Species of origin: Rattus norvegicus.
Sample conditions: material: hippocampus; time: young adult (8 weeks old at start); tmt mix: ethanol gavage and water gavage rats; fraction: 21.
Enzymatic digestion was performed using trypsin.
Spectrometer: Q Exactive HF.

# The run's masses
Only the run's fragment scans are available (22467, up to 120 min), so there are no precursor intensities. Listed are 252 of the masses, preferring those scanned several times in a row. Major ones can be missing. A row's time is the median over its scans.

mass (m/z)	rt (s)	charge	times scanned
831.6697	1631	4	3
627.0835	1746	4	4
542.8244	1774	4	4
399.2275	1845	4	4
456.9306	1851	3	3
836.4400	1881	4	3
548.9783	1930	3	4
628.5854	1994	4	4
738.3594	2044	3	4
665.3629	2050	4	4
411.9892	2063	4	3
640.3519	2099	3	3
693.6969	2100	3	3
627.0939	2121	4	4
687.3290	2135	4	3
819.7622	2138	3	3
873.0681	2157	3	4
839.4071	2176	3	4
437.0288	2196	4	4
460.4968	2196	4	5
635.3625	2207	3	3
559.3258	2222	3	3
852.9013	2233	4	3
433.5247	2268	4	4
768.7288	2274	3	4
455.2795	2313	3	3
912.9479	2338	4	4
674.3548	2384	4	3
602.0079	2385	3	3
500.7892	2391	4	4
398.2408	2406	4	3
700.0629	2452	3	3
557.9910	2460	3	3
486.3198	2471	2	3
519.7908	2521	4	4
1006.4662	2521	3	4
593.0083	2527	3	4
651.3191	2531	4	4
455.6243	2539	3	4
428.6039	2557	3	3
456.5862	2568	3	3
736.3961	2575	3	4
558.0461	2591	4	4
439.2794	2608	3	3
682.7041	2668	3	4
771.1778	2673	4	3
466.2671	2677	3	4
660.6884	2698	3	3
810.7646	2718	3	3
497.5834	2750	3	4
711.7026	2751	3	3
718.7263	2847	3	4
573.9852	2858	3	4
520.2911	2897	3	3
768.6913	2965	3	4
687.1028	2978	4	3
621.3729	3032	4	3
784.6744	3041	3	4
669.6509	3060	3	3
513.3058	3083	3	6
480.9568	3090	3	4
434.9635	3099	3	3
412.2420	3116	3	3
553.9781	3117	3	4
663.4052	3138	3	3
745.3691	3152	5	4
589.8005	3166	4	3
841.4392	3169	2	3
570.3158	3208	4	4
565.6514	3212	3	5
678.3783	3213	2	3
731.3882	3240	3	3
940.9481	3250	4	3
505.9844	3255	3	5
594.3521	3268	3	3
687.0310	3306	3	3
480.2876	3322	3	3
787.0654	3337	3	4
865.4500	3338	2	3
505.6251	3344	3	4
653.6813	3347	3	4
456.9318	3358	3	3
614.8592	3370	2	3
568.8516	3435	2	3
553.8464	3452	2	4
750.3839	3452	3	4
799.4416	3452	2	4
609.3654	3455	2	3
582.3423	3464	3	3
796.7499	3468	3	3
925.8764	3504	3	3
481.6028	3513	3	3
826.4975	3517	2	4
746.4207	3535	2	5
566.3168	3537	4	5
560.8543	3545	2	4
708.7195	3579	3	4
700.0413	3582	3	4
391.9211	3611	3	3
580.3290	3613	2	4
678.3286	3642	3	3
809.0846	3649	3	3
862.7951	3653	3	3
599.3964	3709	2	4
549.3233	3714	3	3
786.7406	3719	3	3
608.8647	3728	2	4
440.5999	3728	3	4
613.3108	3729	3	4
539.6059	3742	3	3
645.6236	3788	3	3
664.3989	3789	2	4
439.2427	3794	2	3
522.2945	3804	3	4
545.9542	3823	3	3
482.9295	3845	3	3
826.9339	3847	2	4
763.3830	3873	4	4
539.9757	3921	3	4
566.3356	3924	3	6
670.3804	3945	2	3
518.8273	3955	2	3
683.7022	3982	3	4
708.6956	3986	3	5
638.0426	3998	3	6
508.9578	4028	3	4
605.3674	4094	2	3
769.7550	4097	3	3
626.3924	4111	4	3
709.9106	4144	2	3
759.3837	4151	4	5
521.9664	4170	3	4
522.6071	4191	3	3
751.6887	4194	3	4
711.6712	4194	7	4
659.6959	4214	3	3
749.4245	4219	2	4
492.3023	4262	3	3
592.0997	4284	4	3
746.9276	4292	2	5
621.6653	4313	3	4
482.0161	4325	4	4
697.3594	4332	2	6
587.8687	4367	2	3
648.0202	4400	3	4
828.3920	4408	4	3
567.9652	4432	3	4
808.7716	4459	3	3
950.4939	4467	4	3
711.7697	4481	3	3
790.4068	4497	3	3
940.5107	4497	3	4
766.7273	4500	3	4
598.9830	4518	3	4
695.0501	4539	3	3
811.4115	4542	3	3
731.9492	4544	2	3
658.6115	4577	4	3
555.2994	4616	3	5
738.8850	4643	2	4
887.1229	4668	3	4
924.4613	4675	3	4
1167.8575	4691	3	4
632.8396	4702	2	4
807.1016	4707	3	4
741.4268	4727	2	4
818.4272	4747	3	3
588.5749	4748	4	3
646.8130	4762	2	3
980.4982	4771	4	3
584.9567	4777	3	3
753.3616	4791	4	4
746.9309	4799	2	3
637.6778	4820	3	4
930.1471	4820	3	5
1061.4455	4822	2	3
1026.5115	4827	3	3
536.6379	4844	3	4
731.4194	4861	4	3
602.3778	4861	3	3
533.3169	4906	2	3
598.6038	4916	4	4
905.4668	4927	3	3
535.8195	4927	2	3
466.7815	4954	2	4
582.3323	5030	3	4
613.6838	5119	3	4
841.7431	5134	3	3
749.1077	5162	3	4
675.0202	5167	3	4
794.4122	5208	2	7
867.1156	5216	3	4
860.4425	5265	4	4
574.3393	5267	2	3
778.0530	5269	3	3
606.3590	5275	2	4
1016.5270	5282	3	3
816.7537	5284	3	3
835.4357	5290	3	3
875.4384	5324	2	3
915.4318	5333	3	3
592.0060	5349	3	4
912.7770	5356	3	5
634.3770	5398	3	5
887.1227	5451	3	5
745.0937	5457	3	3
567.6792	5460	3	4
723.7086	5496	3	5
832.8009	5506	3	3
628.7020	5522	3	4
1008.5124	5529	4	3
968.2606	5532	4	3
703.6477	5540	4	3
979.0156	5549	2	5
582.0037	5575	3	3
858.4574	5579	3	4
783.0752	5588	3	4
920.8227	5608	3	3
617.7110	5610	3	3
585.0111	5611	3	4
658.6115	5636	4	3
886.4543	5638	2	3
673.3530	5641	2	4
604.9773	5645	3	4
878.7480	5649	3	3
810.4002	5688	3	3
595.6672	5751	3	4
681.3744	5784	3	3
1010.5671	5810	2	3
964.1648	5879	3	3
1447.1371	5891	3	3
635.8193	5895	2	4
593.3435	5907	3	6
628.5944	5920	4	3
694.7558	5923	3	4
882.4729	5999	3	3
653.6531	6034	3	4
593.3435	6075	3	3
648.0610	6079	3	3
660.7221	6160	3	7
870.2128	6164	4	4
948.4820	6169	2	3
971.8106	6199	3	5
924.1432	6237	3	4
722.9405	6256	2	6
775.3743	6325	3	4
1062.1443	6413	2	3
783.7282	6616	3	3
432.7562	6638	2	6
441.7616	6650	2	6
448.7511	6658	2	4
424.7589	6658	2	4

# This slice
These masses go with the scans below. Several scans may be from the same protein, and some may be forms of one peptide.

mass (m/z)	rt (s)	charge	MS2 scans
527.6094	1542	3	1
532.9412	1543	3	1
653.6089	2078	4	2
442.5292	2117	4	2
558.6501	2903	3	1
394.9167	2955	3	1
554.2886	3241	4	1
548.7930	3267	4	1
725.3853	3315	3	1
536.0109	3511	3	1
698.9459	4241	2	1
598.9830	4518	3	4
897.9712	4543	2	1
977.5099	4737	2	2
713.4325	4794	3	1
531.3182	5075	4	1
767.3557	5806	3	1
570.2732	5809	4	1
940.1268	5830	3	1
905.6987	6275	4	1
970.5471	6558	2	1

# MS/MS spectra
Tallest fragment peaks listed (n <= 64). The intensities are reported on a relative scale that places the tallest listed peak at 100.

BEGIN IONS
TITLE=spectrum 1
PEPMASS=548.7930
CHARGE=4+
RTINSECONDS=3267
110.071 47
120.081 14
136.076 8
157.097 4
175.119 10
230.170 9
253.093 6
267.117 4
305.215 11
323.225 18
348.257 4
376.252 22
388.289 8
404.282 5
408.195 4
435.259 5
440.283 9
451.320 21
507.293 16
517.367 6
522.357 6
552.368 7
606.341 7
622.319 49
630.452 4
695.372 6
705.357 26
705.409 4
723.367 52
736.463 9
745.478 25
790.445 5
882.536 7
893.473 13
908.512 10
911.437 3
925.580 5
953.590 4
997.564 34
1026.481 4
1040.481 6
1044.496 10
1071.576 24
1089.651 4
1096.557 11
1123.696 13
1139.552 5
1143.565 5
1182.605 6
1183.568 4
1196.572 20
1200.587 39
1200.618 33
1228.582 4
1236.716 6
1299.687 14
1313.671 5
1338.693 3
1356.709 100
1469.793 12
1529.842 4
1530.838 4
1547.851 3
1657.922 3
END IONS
Matched peaks:
136.076: imm. Y
157.097: int(GV)
175.119: y1
305.215: cleaved tag
348.257: a1
376.252: b1
507.293: b2
622.319: b3
695.372: a4
705.357: b4-H2O
723.367: b4
736.463: y3
893.473: b6
908.512: y5
1071.576: y6
1182.605: y7-H2O
1200.618: y7
1299.687: y8
1338.693: y9-H2O
1356.709: y9
1469.793: y10
Candidate: [+304.2071]-AMDTLGVEYGDK[+304.2071]ER - secure
Source protein: Guanine nucleotide-binding protein G(o) subunit alpha (Gnao1, P59215)

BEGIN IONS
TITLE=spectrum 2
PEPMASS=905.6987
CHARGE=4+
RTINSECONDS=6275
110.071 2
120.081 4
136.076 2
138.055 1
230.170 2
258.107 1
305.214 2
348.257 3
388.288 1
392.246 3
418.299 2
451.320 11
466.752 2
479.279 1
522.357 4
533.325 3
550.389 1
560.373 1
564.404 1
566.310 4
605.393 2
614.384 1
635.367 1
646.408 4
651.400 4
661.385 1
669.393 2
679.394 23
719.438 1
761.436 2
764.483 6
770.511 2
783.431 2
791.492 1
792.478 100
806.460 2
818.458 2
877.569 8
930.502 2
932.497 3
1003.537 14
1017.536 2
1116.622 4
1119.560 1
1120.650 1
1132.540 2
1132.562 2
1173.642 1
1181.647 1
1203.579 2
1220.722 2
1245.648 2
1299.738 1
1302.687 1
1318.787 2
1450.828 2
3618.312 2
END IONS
Matched peaks:
120.081: imm. F
305.214: cleaved tag
418.299: b1
451.320: y1
522.357: y2
533.325: b2
605.393: y3-CH4SO
646.408: b3
669.393: y3
719.438: y4-CH4SO
761.436: b4
783.431: y4
818.458: b5
930.502: y5
932.497: b6
1003.537: b7
1017.536: y6
1116.622: b8
1132.562: y7
1173.642: b9
1181.647: y8-CH4SO
1245.648: y8
1302.687: b10
Candidate: [+304.2071]-LDLN[+0.9840]GNALGEEGC[+57.0215]EQLQEVLDSFNM[+15.9949]AK[+304.2071] - secure
Source protein: Ran GTPase-activating protein 1 (Rangap1, A0A0G2K5R3)

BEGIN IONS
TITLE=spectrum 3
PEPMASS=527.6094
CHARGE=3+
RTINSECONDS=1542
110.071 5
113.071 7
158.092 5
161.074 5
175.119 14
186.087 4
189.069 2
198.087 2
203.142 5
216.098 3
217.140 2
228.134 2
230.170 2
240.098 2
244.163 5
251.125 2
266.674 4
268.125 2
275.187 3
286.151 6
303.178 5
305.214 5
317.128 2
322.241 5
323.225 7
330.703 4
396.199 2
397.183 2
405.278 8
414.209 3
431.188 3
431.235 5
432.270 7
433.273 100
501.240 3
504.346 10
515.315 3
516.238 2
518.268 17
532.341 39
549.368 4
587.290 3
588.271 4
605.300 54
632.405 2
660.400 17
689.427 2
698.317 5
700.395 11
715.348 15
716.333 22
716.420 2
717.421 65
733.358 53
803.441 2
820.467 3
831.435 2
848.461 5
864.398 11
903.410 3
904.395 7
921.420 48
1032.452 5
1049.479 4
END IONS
Matched peaks:
158.092: y1-NH3
161.074: int(GM-CO)
175.119: y1
186.087: int(QG)
189.069: int(GM)
198.087: int(QS-H2O)
216.098: int(QS)
228.134: int(VQ)
251.125: y4-NH3(2+)
286.151: y2-NH3
303.178: y2
305.214: cleaved tag
317.128: int(QGM)
405.278: a1
414.209: y3-NH3
431.188: int(QSSQ)
431.235: y3
433.273: b1
501.240: y4-NH3
504.346: a2
515.315: b2-NH3
516.238: y9-H2O(2+)
518.268: y4
532.341: b2
587.290: y5-H2O
588.271: y5-NH3
605.300: y5
632.405: a3
660.400: b3
689.427: a4
700.395: b4-NH3
715.348: y6-H2O
716.333: y6-NH3
717.421: b4
733.358: y6
820.467: a5
831.435: b5-NH3
848.461: b5
864.398: y7
903.410: y8-H2O
904.395: y8-NH3
921.420: y8
1032.452: y9-NH3
1049.479: y9
Candidate: [+304.2071]-QVQGMQSSQQR - secure
Source protein: V-type proton ATPase subunit G (Atp6v1g2, F7EMR7)

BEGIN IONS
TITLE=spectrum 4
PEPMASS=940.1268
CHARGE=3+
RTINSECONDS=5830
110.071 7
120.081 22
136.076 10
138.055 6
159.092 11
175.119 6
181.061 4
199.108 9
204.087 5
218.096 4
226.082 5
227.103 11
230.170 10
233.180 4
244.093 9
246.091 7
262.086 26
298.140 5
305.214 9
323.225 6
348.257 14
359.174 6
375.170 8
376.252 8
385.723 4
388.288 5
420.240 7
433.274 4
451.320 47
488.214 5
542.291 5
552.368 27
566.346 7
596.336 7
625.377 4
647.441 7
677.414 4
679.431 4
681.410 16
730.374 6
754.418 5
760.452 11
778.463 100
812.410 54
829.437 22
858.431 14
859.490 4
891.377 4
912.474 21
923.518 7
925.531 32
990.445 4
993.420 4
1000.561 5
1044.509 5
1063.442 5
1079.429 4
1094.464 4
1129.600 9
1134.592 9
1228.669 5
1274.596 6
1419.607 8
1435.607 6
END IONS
Matched peaks:
110.071: imm. H
120.081: imm. F
136.076: imm. Y
159.092: imm. W
175.119: y1
305.214: cleaved tag
625.377: y5
730.374: b3
754.418: y6
858.431: b4
1000.561: y8
1044.509: b5
1129.600: y9
1228.669: y10
Candidate: [+304.2071]-YFDQWSESDQVEFVEHLISR - probable
Source protein: F-box and WD repeat domain containing 11 (Fbxw11, A0A8I6GIW9)

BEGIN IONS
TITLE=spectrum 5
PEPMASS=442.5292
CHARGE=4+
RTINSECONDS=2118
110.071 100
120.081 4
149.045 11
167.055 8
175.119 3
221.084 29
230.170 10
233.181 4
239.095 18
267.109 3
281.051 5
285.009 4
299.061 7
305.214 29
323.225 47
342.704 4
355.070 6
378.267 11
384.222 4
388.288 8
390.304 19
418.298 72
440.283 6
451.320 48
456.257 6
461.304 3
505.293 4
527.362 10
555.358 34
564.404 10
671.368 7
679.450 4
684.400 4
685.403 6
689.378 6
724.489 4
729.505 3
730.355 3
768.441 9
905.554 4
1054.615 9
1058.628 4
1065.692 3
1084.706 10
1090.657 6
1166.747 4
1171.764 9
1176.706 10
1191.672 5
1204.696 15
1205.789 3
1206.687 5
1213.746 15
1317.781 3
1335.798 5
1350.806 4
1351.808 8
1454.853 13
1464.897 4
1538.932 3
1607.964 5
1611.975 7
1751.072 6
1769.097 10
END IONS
Matched peaks: nothing assigned
Candidate: no peptide assigned

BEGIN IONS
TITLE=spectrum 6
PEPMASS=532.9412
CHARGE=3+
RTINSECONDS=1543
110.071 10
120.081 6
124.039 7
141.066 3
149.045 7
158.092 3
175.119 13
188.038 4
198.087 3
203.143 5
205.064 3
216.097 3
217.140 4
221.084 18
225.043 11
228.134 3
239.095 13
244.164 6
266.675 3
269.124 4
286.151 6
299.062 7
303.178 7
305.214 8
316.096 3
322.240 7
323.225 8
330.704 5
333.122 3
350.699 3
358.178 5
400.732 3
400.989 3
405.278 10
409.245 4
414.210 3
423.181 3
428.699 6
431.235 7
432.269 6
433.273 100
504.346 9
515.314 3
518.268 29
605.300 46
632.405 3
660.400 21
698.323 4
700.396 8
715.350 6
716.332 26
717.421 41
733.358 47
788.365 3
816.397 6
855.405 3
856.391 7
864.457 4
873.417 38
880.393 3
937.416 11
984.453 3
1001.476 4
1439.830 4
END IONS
Against scan 3, this peptide measures about 16.00 Da heavier. Shared peaks include that scan's b3, b4, y1, y2, y3, y4, y5 and y6. Moved by the same mass: that scan's b5 to 864.457, y7 to 880.393, y8 to 937.416.
Matched peaks:
158.092: y1-NH3
175.119: y1
198.087: int(QS-H2O)
205.064: int(GM[+15.9949])
216.097: int(QS)
228.134: int(VQ)
286.151: y2-NH3
303.178: y2
305.214: cleaved tag
333.122: int(QGM[+15.9949])
358.178: y6-H2O(2+)
405.278: a1
414.210: y3-NH3
431.235: y3
433.273: b1
504.346: a2
515.314: b2-NH3
518.268: y4
605.300: y5
632.405: a3
660.400: b3
700.396: b4-NH3
715.350: y6-H2O
716.332: y6-NH3
717.421: b4
733.358: y6
816.397: y7-CH4SO
864.457: b5
873.417: y8-CH4SO
880.393: y7
937.416: y8
1001.476: y9-CH4SO
Candidate: [+304.2071]-QVQGM[+15.9949]QSSQQR - secure
Source protein: V-type proton ATPase subunit G (Atp6v1g2, F7EMR7)

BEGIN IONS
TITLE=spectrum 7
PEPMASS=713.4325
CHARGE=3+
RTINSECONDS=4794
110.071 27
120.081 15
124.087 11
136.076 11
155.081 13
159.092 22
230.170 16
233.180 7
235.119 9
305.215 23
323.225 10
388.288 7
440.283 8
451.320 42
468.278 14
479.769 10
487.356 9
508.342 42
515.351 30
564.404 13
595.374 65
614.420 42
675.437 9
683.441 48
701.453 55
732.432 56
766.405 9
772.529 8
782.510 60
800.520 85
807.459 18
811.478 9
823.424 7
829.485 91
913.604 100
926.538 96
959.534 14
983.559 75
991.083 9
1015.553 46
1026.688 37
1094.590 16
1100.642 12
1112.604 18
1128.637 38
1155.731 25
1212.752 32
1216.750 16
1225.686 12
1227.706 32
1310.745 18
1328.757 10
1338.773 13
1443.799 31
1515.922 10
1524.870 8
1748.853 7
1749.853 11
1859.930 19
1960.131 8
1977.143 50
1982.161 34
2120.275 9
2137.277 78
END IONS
Matched peaks:
110.071: imm. H
155.081: int(GP)
235.119: int(PH)
305.215: cleaved tag
451.320: y1
487.356: a2
508.342: y2
515.351: b2
595.374: y3
614.420: b3
683.441: b4-H2O
701.453: b4
732.432: y4
772.529: a5
782.510: b5-H2O
800.520: b5
811.478: y5-H2O
829.485: y5
913.604: b6
926.538: y6
983.559: y7
1026.688: b7
1094.590: y8-H2O
1112.604: y8
1155.731: b8
1212.752: b9
1225.686: y9
1338.773: y10
1524.870: y12
Candidate: [+304.2071]-PLVSVLLEGPPHSGK[+304.2071] - secure
Source protein: Vesicle-fusing ATPase (Nsf, Q9QUL6)

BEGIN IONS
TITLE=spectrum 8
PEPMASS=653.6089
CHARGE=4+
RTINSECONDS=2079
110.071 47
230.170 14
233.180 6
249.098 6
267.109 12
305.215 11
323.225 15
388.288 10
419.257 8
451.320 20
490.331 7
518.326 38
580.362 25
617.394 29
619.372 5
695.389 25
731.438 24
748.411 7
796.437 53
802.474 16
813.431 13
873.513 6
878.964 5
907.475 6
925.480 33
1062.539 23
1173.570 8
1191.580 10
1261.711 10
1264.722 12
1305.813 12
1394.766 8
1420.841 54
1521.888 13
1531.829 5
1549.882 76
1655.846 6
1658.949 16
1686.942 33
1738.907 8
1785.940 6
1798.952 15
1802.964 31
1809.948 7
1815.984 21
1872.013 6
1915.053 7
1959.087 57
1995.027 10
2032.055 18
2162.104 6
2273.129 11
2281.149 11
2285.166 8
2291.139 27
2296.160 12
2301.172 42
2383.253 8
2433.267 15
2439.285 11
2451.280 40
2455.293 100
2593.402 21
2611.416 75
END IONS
Matched peaks:
110.071: imm. H
249.098: int(EH-H2O)
267.109: int(EH)
305.215: cleaved tag
419.257: b2
451.320: y1
490.331: a3
518.326: b3
580.362: y2
617.394: b4
619.372: int(AK[+304.2071]D)
695.389: y3
731.438: b5
748.411: int(AK[+304.2071]DE)
796.437: y4
802.474: b6
873.513: b7
907.475: y5-H2O
925.480: y5
1062.539: y6
1173.570: y7-H2O
1191.580: y7
1305.813: b8
1420.841: b9
1521.888: a10
1549.882: b10
1658.949: a11
1686.942: b11
1738.907: y9
1798.952: b12-NH3
1809.948: y10
1815.984: b12
1995.027: y12
2032.055: b14
2611.416: precursor
Candidate: [+304.2071]-GGVVNAAK[+304.2071]DEHETDEK[+304.2071] - secure
Source protein: U2 snRNP-associated SURP motif-containing protein (U2surp, A0A8I5ZXP5)

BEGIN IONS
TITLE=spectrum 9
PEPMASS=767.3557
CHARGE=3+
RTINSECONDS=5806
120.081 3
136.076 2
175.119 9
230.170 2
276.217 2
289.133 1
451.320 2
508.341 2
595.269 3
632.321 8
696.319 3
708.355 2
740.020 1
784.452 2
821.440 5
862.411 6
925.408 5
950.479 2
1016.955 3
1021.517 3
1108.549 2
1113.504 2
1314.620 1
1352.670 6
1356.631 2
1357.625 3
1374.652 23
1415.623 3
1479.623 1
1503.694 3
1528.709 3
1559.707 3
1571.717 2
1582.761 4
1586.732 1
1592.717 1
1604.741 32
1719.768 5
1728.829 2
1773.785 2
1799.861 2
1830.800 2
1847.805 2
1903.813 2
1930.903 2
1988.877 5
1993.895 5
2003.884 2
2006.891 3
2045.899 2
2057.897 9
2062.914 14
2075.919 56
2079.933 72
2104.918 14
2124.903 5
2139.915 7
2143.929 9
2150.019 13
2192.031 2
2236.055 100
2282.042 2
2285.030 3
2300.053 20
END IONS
Matched peaks:
120.081: imm. F
175.119: y1
289.133: y2-NH3
595.269: y5
632.321: b3-CH4SO
696.319: b3
708.355: y6
821.440: y7
950.479: y8
1021.517: y9
1108.549: y10
1352.670: y12
1415.623: b10-CH4SO
1479.623: b10
1503.694: y13
1528.709: b11-CH4SO
1586.732: y14-H2O
1592.717: b11
1604.741: y14
1719.768: y15
1728.829: b13-CH4SO
1799.861: b14-CH4SO
1830.800: y16-H2O
1930.903: b15-CH4SO
2300.053: precursor
Candidate: [+304.2071]-M[+15.9949]EDTEPFSAELLSAMMR + a sodium ion in place of a proton (+21.982 Da) (site open) - probable
Source protein: Guanine nucleotide-binding protein G(o) subunit alpha (Gnao1, P59215)

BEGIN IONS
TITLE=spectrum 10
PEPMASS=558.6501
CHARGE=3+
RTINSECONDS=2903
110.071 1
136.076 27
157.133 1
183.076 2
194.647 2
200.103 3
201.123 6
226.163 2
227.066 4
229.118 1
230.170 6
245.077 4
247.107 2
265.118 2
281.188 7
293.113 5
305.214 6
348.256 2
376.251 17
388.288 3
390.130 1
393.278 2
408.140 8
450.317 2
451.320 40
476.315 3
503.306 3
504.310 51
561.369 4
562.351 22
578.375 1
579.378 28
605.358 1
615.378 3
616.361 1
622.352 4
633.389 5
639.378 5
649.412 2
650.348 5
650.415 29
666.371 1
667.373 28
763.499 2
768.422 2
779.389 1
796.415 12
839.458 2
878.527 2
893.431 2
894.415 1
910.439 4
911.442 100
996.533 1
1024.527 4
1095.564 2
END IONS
Matched peaks:
136.076: imm. Y
200.103: int(AQ)
201.123: int(DI-CO)
226.163: y1(2+)
227.066: int(ED-H2O)
229.118: int(DI)
245.077: int(ED)
265.118: int(YE-CO)
293.113: int(YE)
305.214: cleaved tag
348.256: a1
376.251: b1
390.130: int(YED-H2O)
408.140: int(YED)
451.320: y1
476.315: a2
504.310: b2
561.369: y2-H2O
562.351: y2-NH3
579.378: y2
633.389: y3-NH3
639.378: a3
650.348: b3-NH3
650.415: y3
667.373: b3
763.499: y4
768.422: a4
779.389: b4-NH3
796.415: b4
878.527: y5
893.431: b5-H2O
894.415: b5-NH3
911.442: b5
996.533: a6
1024.527: b6
1095.564: b7
Candidate: [+304.2071]-AQYEDIAQK[+304.2071] - secure
Source protein: Keratin, type II cytoskeletal 1 (KRT1, P04264, Homo sapiens) (or a close relative), a common contaminant

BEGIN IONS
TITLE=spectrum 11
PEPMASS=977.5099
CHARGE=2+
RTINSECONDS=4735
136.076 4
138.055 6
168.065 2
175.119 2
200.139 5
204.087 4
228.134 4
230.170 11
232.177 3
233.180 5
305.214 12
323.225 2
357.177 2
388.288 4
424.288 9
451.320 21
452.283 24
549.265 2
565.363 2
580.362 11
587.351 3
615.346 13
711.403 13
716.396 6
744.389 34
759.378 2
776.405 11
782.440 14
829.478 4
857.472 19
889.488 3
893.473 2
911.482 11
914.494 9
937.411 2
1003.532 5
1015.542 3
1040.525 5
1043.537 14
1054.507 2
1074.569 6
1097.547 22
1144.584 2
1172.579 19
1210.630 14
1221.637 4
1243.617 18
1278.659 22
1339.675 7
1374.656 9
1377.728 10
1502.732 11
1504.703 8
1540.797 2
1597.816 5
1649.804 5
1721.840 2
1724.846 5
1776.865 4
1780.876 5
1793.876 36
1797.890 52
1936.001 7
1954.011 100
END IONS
Matched peaks:
136.076: imm. Y
305.214: cleaved tag
424.288: a1
451.320: y1
452.283: b1
580.362: y2
587.351: a2
615.346: b2
711.403: y3
716.396: a3
744.389: b3
782.440: y4
829.478: a4
857.472: b4
893.473: y5-H2O
911.482: y5
914.494: b5
1015.542: a6
1040.525: y6
1043.537: b6
1097.547: y7
1144.584: a7
1172.579: b7
1210.630: y8
1243.617: b8
1339.675: y9
1374.656: b9
1502.732: y10
1954.011: precursor
Candidate: [+304.2071]-FYELGEEAMEK[+304.2071] - secure
Source protein: Potassium voltage-gated channel subfamily A member 1 (Kcna1, P10499)

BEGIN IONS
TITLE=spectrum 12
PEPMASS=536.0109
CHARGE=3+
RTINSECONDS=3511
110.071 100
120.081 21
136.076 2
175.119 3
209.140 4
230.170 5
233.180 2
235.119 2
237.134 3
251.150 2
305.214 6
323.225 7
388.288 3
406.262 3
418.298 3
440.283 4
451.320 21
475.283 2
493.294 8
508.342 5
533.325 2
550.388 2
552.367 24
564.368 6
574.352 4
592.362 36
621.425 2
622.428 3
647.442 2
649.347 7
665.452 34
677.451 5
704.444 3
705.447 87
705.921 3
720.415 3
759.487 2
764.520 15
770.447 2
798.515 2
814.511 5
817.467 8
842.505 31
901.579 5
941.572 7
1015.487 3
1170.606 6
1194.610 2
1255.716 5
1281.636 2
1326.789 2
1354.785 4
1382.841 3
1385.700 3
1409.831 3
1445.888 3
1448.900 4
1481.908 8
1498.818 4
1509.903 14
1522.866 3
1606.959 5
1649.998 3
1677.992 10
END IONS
Matched peaks:
110.071: imm. H
209.140: int(HV-CO)
237.134: int(HV)
251.150: int(LH)
305.214: cleaved tag
406.262: b1
451.320: y1
475.283: b2-H2O
493.294: b2
552.367: y2
564.368: a3
574.352: b3-H2O
592.362: b3
647.442: y3-H2O
665.452: y3
677.451: a4
705.447: b4
764.520: y4
814.511: a5
842.505: b5
901.579: y5
941.572: b6
Candidate: [+304.2071]-TSVLHVLTK[+304.2071] - secure
Source protein: Pyruvate dehydrogenase phosphatase regulatory subunit, mitochondrial (Pdpr, A0A8I5ZQQ3)

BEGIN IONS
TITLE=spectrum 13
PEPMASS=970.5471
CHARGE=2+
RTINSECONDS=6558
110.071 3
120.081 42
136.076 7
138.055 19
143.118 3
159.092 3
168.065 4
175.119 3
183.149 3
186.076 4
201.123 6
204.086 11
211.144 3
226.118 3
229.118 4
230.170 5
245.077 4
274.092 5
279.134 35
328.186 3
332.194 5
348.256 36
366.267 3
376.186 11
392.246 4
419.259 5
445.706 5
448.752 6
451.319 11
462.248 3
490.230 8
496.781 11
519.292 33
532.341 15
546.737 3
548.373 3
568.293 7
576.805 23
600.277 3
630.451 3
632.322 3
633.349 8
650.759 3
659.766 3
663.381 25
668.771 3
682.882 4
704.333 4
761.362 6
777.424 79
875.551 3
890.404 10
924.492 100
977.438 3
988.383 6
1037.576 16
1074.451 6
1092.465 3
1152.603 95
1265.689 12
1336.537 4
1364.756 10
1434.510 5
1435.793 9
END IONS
Matched peaks:
120.081: imm. F
136.076: imm. Y
183.149: int(IP-CO)
201.123: int(ID-CO)
211.144: int(IP)
229.118: int(ID)
279.134: y2
328.186: int(DIV)
376.186: int(FID)
419.259: b1
490.230: int(NFID)
532.341: b2
663.381: b3
777.424: b4
924.492: b5
1037.576: b6
1152.603: b7
1265.689: b8
1364.756: b9
1435.793: b10
Candidate: [+304.2071]-NIMNFIDIVAIIPY - secure
Source protein: Potassium voltage-gated channel subfamily A member 1 (Kcna1, P10499)

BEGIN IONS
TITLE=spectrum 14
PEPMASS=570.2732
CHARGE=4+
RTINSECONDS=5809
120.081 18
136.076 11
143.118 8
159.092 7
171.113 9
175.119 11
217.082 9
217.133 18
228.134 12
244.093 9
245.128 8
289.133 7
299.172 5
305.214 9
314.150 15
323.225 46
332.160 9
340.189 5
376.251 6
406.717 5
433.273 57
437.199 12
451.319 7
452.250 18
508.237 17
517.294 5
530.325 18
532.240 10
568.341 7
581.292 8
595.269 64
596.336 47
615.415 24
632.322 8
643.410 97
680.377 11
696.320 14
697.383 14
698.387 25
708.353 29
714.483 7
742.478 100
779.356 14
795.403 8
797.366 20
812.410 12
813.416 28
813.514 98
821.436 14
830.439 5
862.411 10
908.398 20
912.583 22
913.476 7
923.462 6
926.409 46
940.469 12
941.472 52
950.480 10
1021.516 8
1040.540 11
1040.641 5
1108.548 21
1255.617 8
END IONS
Relative to scan 9, the neutral mass is about 21.98 Da lighter. Recurring here: scan 9's b3, y1, y5, y6, y7, y8, y9 and y10.
Matched peaks:
120.081: imm. F
175.119: y1
289.133: y2-NH3
305.214: cleaved tag
314.150: int(PFS-H2O)
332.160: int(PFS)
437.199: y3
452.250: b1
508.237: y4
517.294: b2-CH4SO
532.240: int(PFSAE)
581.292: b2
595.269: y5
632.322: b3-CH4SO
696.320: b3
708.353: y6
779.356: b4-H2O
797.366: b4
821.436: y7
862.411: b5-CH4SO
908.398: b5-H2O
926.409: b5
950.480: y8
1021.516: y9
1108.548: y10
1255.617: y11
Candidate: [+304.2071]-M[+15.9949]EDTEPFSAELLSAMMR - secure
Source protein: Guanine nucleotide-binding protein G(o) subunit alpha (Gnao1, P59215)

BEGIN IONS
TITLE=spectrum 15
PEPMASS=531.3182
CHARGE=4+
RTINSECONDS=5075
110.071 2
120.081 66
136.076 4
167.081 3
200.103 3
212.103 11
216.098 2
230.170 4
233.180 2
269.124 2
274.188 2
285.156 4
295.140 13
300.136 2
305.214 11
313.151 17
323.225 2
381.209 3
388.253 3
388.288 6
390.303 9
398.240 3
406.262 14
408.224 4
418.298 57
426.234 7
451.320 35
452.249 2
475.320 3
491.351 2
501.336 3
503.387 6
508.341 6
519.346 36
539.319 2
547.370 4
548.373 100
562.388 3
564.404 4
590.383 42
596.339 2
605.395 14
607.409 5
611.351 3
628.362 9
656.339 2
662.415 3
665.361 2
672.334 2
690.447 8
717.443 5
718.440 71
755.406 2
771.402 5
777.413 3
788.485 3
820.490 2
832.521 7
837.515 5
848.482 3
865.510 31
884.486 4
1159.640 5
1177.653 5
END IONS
Matched peaks:
120.081: imm. F
200.103: int(AQ)
212.103: int(PN)
216.098: int(NT)
269.124: int(GNP)
285.156: int(LGN)
295.140: int(PNT-H2O)
305.214: cleaved tag
313.151: int(PNT)
398.240: int(LLGN)
406.262: b1
426.234: int(PNTL)
451.320: y1
491.351: a2
501.336: b2-H2O
519.346: b2
539.319: int(PNTLL)
548.373: y2
562.388: a3
590.383: b3
596.339: int(PNTLLG)
662.415: y3
690.447: a4
718.440: b4
832.521: y5
837.515: a5
848.482: b5-NH3
865.510: b5
1159.640: b8-H2O
1177.653: b8
Candidate: [+304.2071]-TLAQFPNTLLGNPK[+304.2071] - secure
Source protein: Potassium voltage-gated channel subfamily A member 1 (Kcna1, P10499)

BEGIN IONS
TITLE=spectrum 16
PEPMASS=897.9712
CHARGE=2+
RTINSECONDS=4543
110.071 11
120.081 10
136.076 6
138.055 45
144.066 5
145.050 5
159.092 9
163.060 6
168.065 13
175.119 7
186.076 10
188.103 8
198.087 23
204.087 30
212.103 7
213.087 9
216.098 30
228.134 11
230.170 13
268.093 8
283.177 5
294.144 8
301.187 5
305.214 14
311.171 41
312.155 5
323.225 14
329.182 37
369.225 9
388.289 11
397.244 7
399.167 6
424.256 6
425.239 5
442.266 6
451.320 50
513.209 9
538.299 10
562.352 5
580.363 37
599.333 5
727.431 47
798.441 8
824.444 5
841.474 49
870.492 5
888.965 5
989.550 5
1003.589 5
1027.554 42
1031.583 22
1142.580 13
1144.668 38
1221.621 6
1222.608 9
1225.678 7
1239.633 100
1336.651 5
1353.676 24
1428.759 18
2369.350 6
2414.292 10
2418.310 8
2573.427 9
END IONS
Matched peaks:
120.081: imm. F
159.092: imm. W
188.103: a2
198.087: b2-H2O
212.103: int(NP)
213.087: int(PD)
216.098: b2
228.134: int(IN)
301.187: a3
305.214: cleaved tag
311.171: b3-H2O
312.155: b3-NH3
329.182: b3
399.167: int(PDW)
424.256: b4-H2O
425.239: b4-NH3
442.266: b4
451.320: y1
513.209: int(NPDW)
538.299: b5-H2O
562.352: y2-H2O
580.363: y2
727.431: y3
824.444: y4-NH3
841.474: y4
888.965: precursor-H2O(2+)
1027.554: y5
1142.580: y6
1221.621: y7-H2O
1222.608: y7-NH3
1239.633: y7
1336.651: y8-NH3
1353.676: y8
Candidate: QSIINPDWNFEK[+304.2071] - secure
Source protein: Vesicle-fusing ATPase (Nsf, Q9QUL6)

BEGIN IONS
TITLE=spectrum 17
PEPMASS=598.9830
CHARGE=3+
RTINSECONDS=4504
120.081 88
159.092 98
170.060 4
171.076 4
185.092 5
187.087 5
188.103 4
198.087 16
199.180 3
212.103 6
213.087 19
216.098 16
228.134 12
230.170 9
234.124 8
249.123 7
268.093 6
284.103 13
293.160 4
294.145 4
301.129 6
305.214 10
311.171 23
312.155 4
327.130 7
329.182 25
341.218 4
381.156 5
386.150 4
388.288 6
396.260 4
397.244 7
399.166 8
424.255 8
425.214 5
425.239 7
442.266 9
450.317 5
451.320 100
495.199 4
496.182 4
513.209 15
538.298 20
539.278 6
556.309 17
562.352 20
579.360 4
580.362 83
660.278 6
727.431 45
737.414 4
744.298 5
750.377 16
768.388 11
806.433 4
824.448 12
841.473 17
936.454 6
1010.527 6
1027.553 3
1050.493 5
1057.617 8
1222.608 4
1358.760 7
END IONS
The same neutral mass as scan 16, in a different charge state. Recurring here: scan 16's b2, b3, b4, y1, y2, y3, y4 and y5.
Matched peaks:
120.081: imm. F
159.092: imm. W
185.092: int(PD-CO)
188.103: a2
198.087: b2-H2O
212.103: int(NP)
213.087: int(PD)
216.098: b2
228.134: int(IN)
301.129: int(WN)
305.214: cleaved tag
311.171: b3-H2O
312.155: b3-NH3
327.130: int(NPD)
329.182: b3
341.218: int(IIN)
399.166: int(PDW)
424.255: b4-H2O
425.239: b4-NH3
442.266: b4
451.320: y1
513.209: int(NPDW)
538.298: b5-H2O
539.278: b5-NH3
556.309: b5
562.352: y2-H2O
580.362: y2
660.278: int(PDWNF)
727.431: y3
750.377: b7-H2O
768.388: b7
824.448: y4-NH3
841.473: y4
936.454: b8-H2O
1010.527: y5-NH3
1027.553: y5
1050.493: b9-H2O
1222.608: y7-NH3
Candidate: QSIINPDWNFEK[+304.2071] - secure
Source protein: Vesicle-fusing ATPase (Nsf, Q9QUL6)

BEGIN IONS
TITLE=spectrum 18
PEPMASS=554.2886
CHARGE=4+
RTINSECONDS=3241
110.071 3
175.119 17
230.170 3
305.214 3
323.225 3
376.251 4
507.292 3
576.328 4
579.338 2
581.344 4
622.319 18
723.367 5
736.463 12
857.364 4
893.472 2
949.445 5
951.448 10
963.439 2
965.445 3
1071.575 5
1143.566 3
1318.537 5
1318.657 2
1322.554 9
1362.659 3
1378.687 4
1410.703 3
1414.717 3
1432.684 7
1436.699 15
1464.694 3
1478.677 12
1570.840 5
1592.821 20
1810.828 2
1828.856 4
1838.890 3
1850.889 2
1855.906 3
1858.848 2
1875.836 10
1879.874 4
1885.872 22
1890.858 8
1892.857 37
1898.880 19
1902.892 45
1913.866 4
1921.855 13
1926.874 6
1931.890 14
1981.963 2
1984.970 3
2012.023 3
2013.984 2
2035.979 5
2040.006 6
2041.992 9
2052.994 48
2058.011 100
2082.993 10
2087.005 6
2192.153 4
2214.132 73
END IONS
Against scan 1, this peptide measures about 21.98 Da heavier. The peaks in common include that scan's b1, b2, b3, b4, b6, y1, y3 and y6. Shifted by that mass: scan 1's y9 to 1378.687.
Matched peaks:
175.119: y1
305.214: cleaved tag
376.251: b1
507.292: b2
622.319: b3
723.367: b4
736.463: y3
893.472: b6
1071.575: y6
1143.566: b8
1378.687: y9
1478.677: b11
1592.821: y11
1838.890: y13
2012.023: a13
2040.006: b13
2214.132: precursor
Candidate: [+304.2071]-AMDTLGVEYGDK[+304.2071]ER and a sodium ion in place of a proton (+21.982 Da), position not fixed by the fragments - probable
Source protein: Guanine nucleotide-binding protein G(o) subunit alpha (Gnao1, P59215)

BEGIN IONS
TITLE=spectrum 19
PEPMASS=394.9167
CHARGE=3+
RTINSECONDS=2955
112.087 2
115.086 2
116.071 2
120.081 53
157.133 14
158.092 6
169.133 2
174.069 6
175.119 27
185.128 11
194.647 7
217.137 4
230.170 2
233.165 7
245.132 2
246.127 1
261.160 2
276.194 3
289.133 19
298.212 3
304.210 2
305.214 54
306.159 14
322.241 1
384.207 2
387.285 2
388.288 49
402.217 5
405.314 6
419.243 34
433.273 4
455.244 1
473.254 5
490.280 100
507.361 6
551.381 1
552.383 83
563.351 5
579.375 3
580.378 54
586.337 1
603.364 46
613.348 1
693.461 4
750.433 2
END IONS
Matched peaks:
112.087: imm. R-NH3
120.081: imm. F
157.133: int(LA-CO)
158.092: y1-NH3
175.119: y1
185.128: int(LA)
217.137: int(LM-CO)
233.165: int(FL-CO)
245.132: int(LM)
261.160: int(FL)
289.133: y2-NH3
298.212: int(LAL)
305.214: cleaved tag
306.159: y2
402.217: y3-NH3
405.314: a1
419.243: y3
473.254: y4-NH3
490.280: y4
552.383: a2
563.351: b2-NH3
580.378: b2
586.337: y5-NH3
603.364: y5
693.461: b3
750.433: y6
Candidate: K[+304.2071]FLALMR - probable
Source protein: Vesicle-fusing ATPase (Nsf, Q9QUL6)

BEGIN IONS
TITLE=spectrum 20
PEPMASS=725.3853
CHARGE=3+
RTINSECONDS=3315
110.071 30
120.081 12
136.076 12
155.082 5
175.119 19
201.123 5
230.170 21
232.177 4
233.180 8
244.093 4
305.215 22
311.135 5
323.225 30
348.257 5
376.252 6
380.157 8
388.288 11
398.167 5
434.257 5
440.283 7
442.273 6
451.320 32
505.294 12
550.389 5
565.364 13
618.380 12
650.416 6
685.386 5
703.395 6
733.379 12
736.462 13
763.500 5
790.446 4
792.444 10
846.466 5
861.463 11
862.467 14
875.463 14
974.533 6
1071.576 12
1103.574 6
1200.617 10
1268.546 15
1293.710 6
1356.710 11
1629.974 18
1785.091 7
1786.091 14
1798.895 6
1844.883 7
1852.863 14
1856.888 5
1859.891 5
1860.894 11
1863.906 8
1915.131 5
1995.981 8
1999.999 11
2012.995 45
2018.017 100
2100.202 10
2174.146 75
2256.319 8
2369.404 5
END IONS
Against scan 1, the neutral mass is about 18.01 Da lighter. Recurring here: scan 1's b1, y1, y3, y6, y7 and y9. Moved by the same mass: scan 1's b6 to 875.463.
Matched peaks:
136.076: imm. Y
175.119: y1
305.215: cleaved tag
348.257: a1
376.252: b1
736.462: y3
875.463: b6
974.533: b7
1071.576: y6
1103.574: b8
1200.617: y7
1356.710: y9
1798.895: y13
2174.146: precursor
Candidate: [+304.2071]-AMDT[-18.0106]LGVEYGDK[+304.2071]ER - uncertain; alternatively [+304.2071]-AMD[-18.0106]TLGVEYGDK[+304.2071]ER - outside chance
Localization is not certain.
Source protein: Guanine nucleotide-binding protein G(o) subunit alpha (Gnao1, P59215)

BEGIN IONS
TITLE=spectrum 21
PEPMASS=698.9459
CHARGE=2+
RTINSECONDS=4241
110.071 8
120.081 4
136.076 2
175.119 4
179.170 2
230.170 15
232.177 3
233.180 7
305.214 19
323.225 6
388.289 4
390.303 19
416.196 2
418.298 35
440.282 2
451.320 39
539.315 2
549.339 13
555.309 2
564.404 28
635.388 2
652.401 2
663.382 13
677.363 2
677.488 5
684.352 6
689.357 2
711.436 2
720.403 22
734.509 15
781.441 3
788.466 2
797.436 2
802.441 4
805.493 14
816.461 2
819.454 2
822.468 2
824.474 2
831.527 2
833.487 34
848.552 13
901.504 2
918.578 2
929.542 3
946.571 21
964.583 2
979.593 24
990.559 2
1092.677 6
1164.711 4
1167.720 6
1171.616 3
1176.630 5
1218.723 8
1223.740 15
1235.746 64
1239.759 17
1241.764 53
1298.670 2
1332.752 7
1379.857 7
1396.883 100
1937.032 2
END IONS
Matched peaks:
305.214: cleaved tag
390.303: a1
416.196: int(MNGI)
418.298: b1
451.320: y1
549.339: b2
564.404: y2
635.388: a3
663.382: b3
677.488: y3
720.403: b4
734.509: y4
805.493: a5
816.461: b5-NH3
831.527: y5-NH3
833.487: b5
848.552: y5
918.578: a6
929.542: b6-NH3
946.571: b6
979.593: y6
1396.883: precursor
Candidate: [+304.2071]-IMNGIIK[+304.2071] - secure
Source protein: Vesicle-fusing ATPase (Nsf, Q9QUL6)

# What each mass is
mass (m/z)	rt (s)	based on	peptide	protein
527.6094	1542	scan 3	[+304.2071]-QVQGMQSSQQR	Atp6v1g2
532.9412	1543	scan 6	[+304.2071]-QVQGM[+15.9949]QSSQQR	Atp6v1g2
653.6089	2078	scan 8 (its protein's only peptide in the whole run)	[+304.2071]-GGVVNAAK[+304.2071]DEHETDEK[+304.2071]	U2surp (rests on one peptide)
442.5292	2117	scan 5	unknown	-
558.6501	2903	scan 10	[+304.2071]-AQYEDIAQK[+304.2071]	KRT1 of Homo sapiens (or a close relative), a contaminant
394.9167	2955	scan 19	K[+304.2071]FLALMR	Nsf
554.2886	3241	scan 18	[+304.2071]-AMDTLGVEYGDK[+304.2071]ER with a sodium ion in place of a proton (+21.982 Da); the site is not settled	Gnao1
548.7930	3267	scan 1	[+304.2071]-AMDTLGVEYGDK[+304.2071]ER	Gnao1
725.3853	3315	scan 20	[+304.2071]-AMDT[-18.0106]LGVEYGDK[+304.2071]ER (site uncertain)	Gnao1
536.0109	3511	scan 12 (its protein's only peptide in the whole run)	[+304.2071]-TSVLHVLTK[+304.2071]	Pdpr (rests on one peptide)
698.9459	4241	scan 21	[+304.2071]-IMNGIIK[+304.2071]	Nsf
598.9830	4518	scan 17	QSIINPDWNFEK[+304.2071]	Nsf
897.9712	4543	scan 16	QSIINPDWNFEK[+304.2071]	Nsf
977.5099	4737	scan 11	[+304.2071]-FYELGEEAMEK[+304.2071]	Kcna1
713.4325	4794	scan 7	[+304.2071]-PLVSVLLEGPPHSGK[+304.2071]	Nsf
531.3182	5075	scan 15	[+304.2071]-TLAQFPNTLLGNPK[+304.2071]	Kcna1
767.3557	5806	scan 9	[+304.2071]-M[+15.9949]EDTEPFSAELLSAMMR plus a sodium ion in place of a proton (+21.982 Da), site not determined	Gnao1
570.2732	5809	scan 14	[+304.2071]-M[+15.9949]EDTEPFSAELLSAMMR	Gnao1
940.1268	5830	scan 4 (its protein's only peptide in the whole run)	[+304.2071]-YFDQWSESDQVEFVEHLISR	Fbxw11 (rests on one peptide)
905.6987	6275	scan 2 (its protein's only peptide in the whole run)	[+304.2071]-LDLN[+0.9840]GNALGEEGC[+57.0215]EQLQEVLDSFNM[+15.9949]AK[+304.2071]	Rangap1 (rests on one peptide)
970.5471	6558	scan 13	[+304.2071]-NIMNFIDIVAIIPY	Kcna1

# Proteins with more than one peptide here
- Scans 1, 9, 14, 18 and 20: 2 peptides of Guanine nucleotide-binding protein G(o) subunit alpha (Gnao1, P59215). These scans cover residues 87-100 and 114-130 of its 354 residues.
- Scans 7, 16, 17, 19 and 21: 4 peptides of Vesicle-fusing ATPase (Nsf, Q9QUL6). These scans cover residues 206-217, 503-509, 535-549 and 728-734 of its 744 residues.
- Scans 11, 13 and 15: 3 peptides of Potassium voltage-gated channel subfamily A member 1 (Kcna1, P10499). These scans cover residues 54-67, 119-129 and 252-265 of its 495 residues.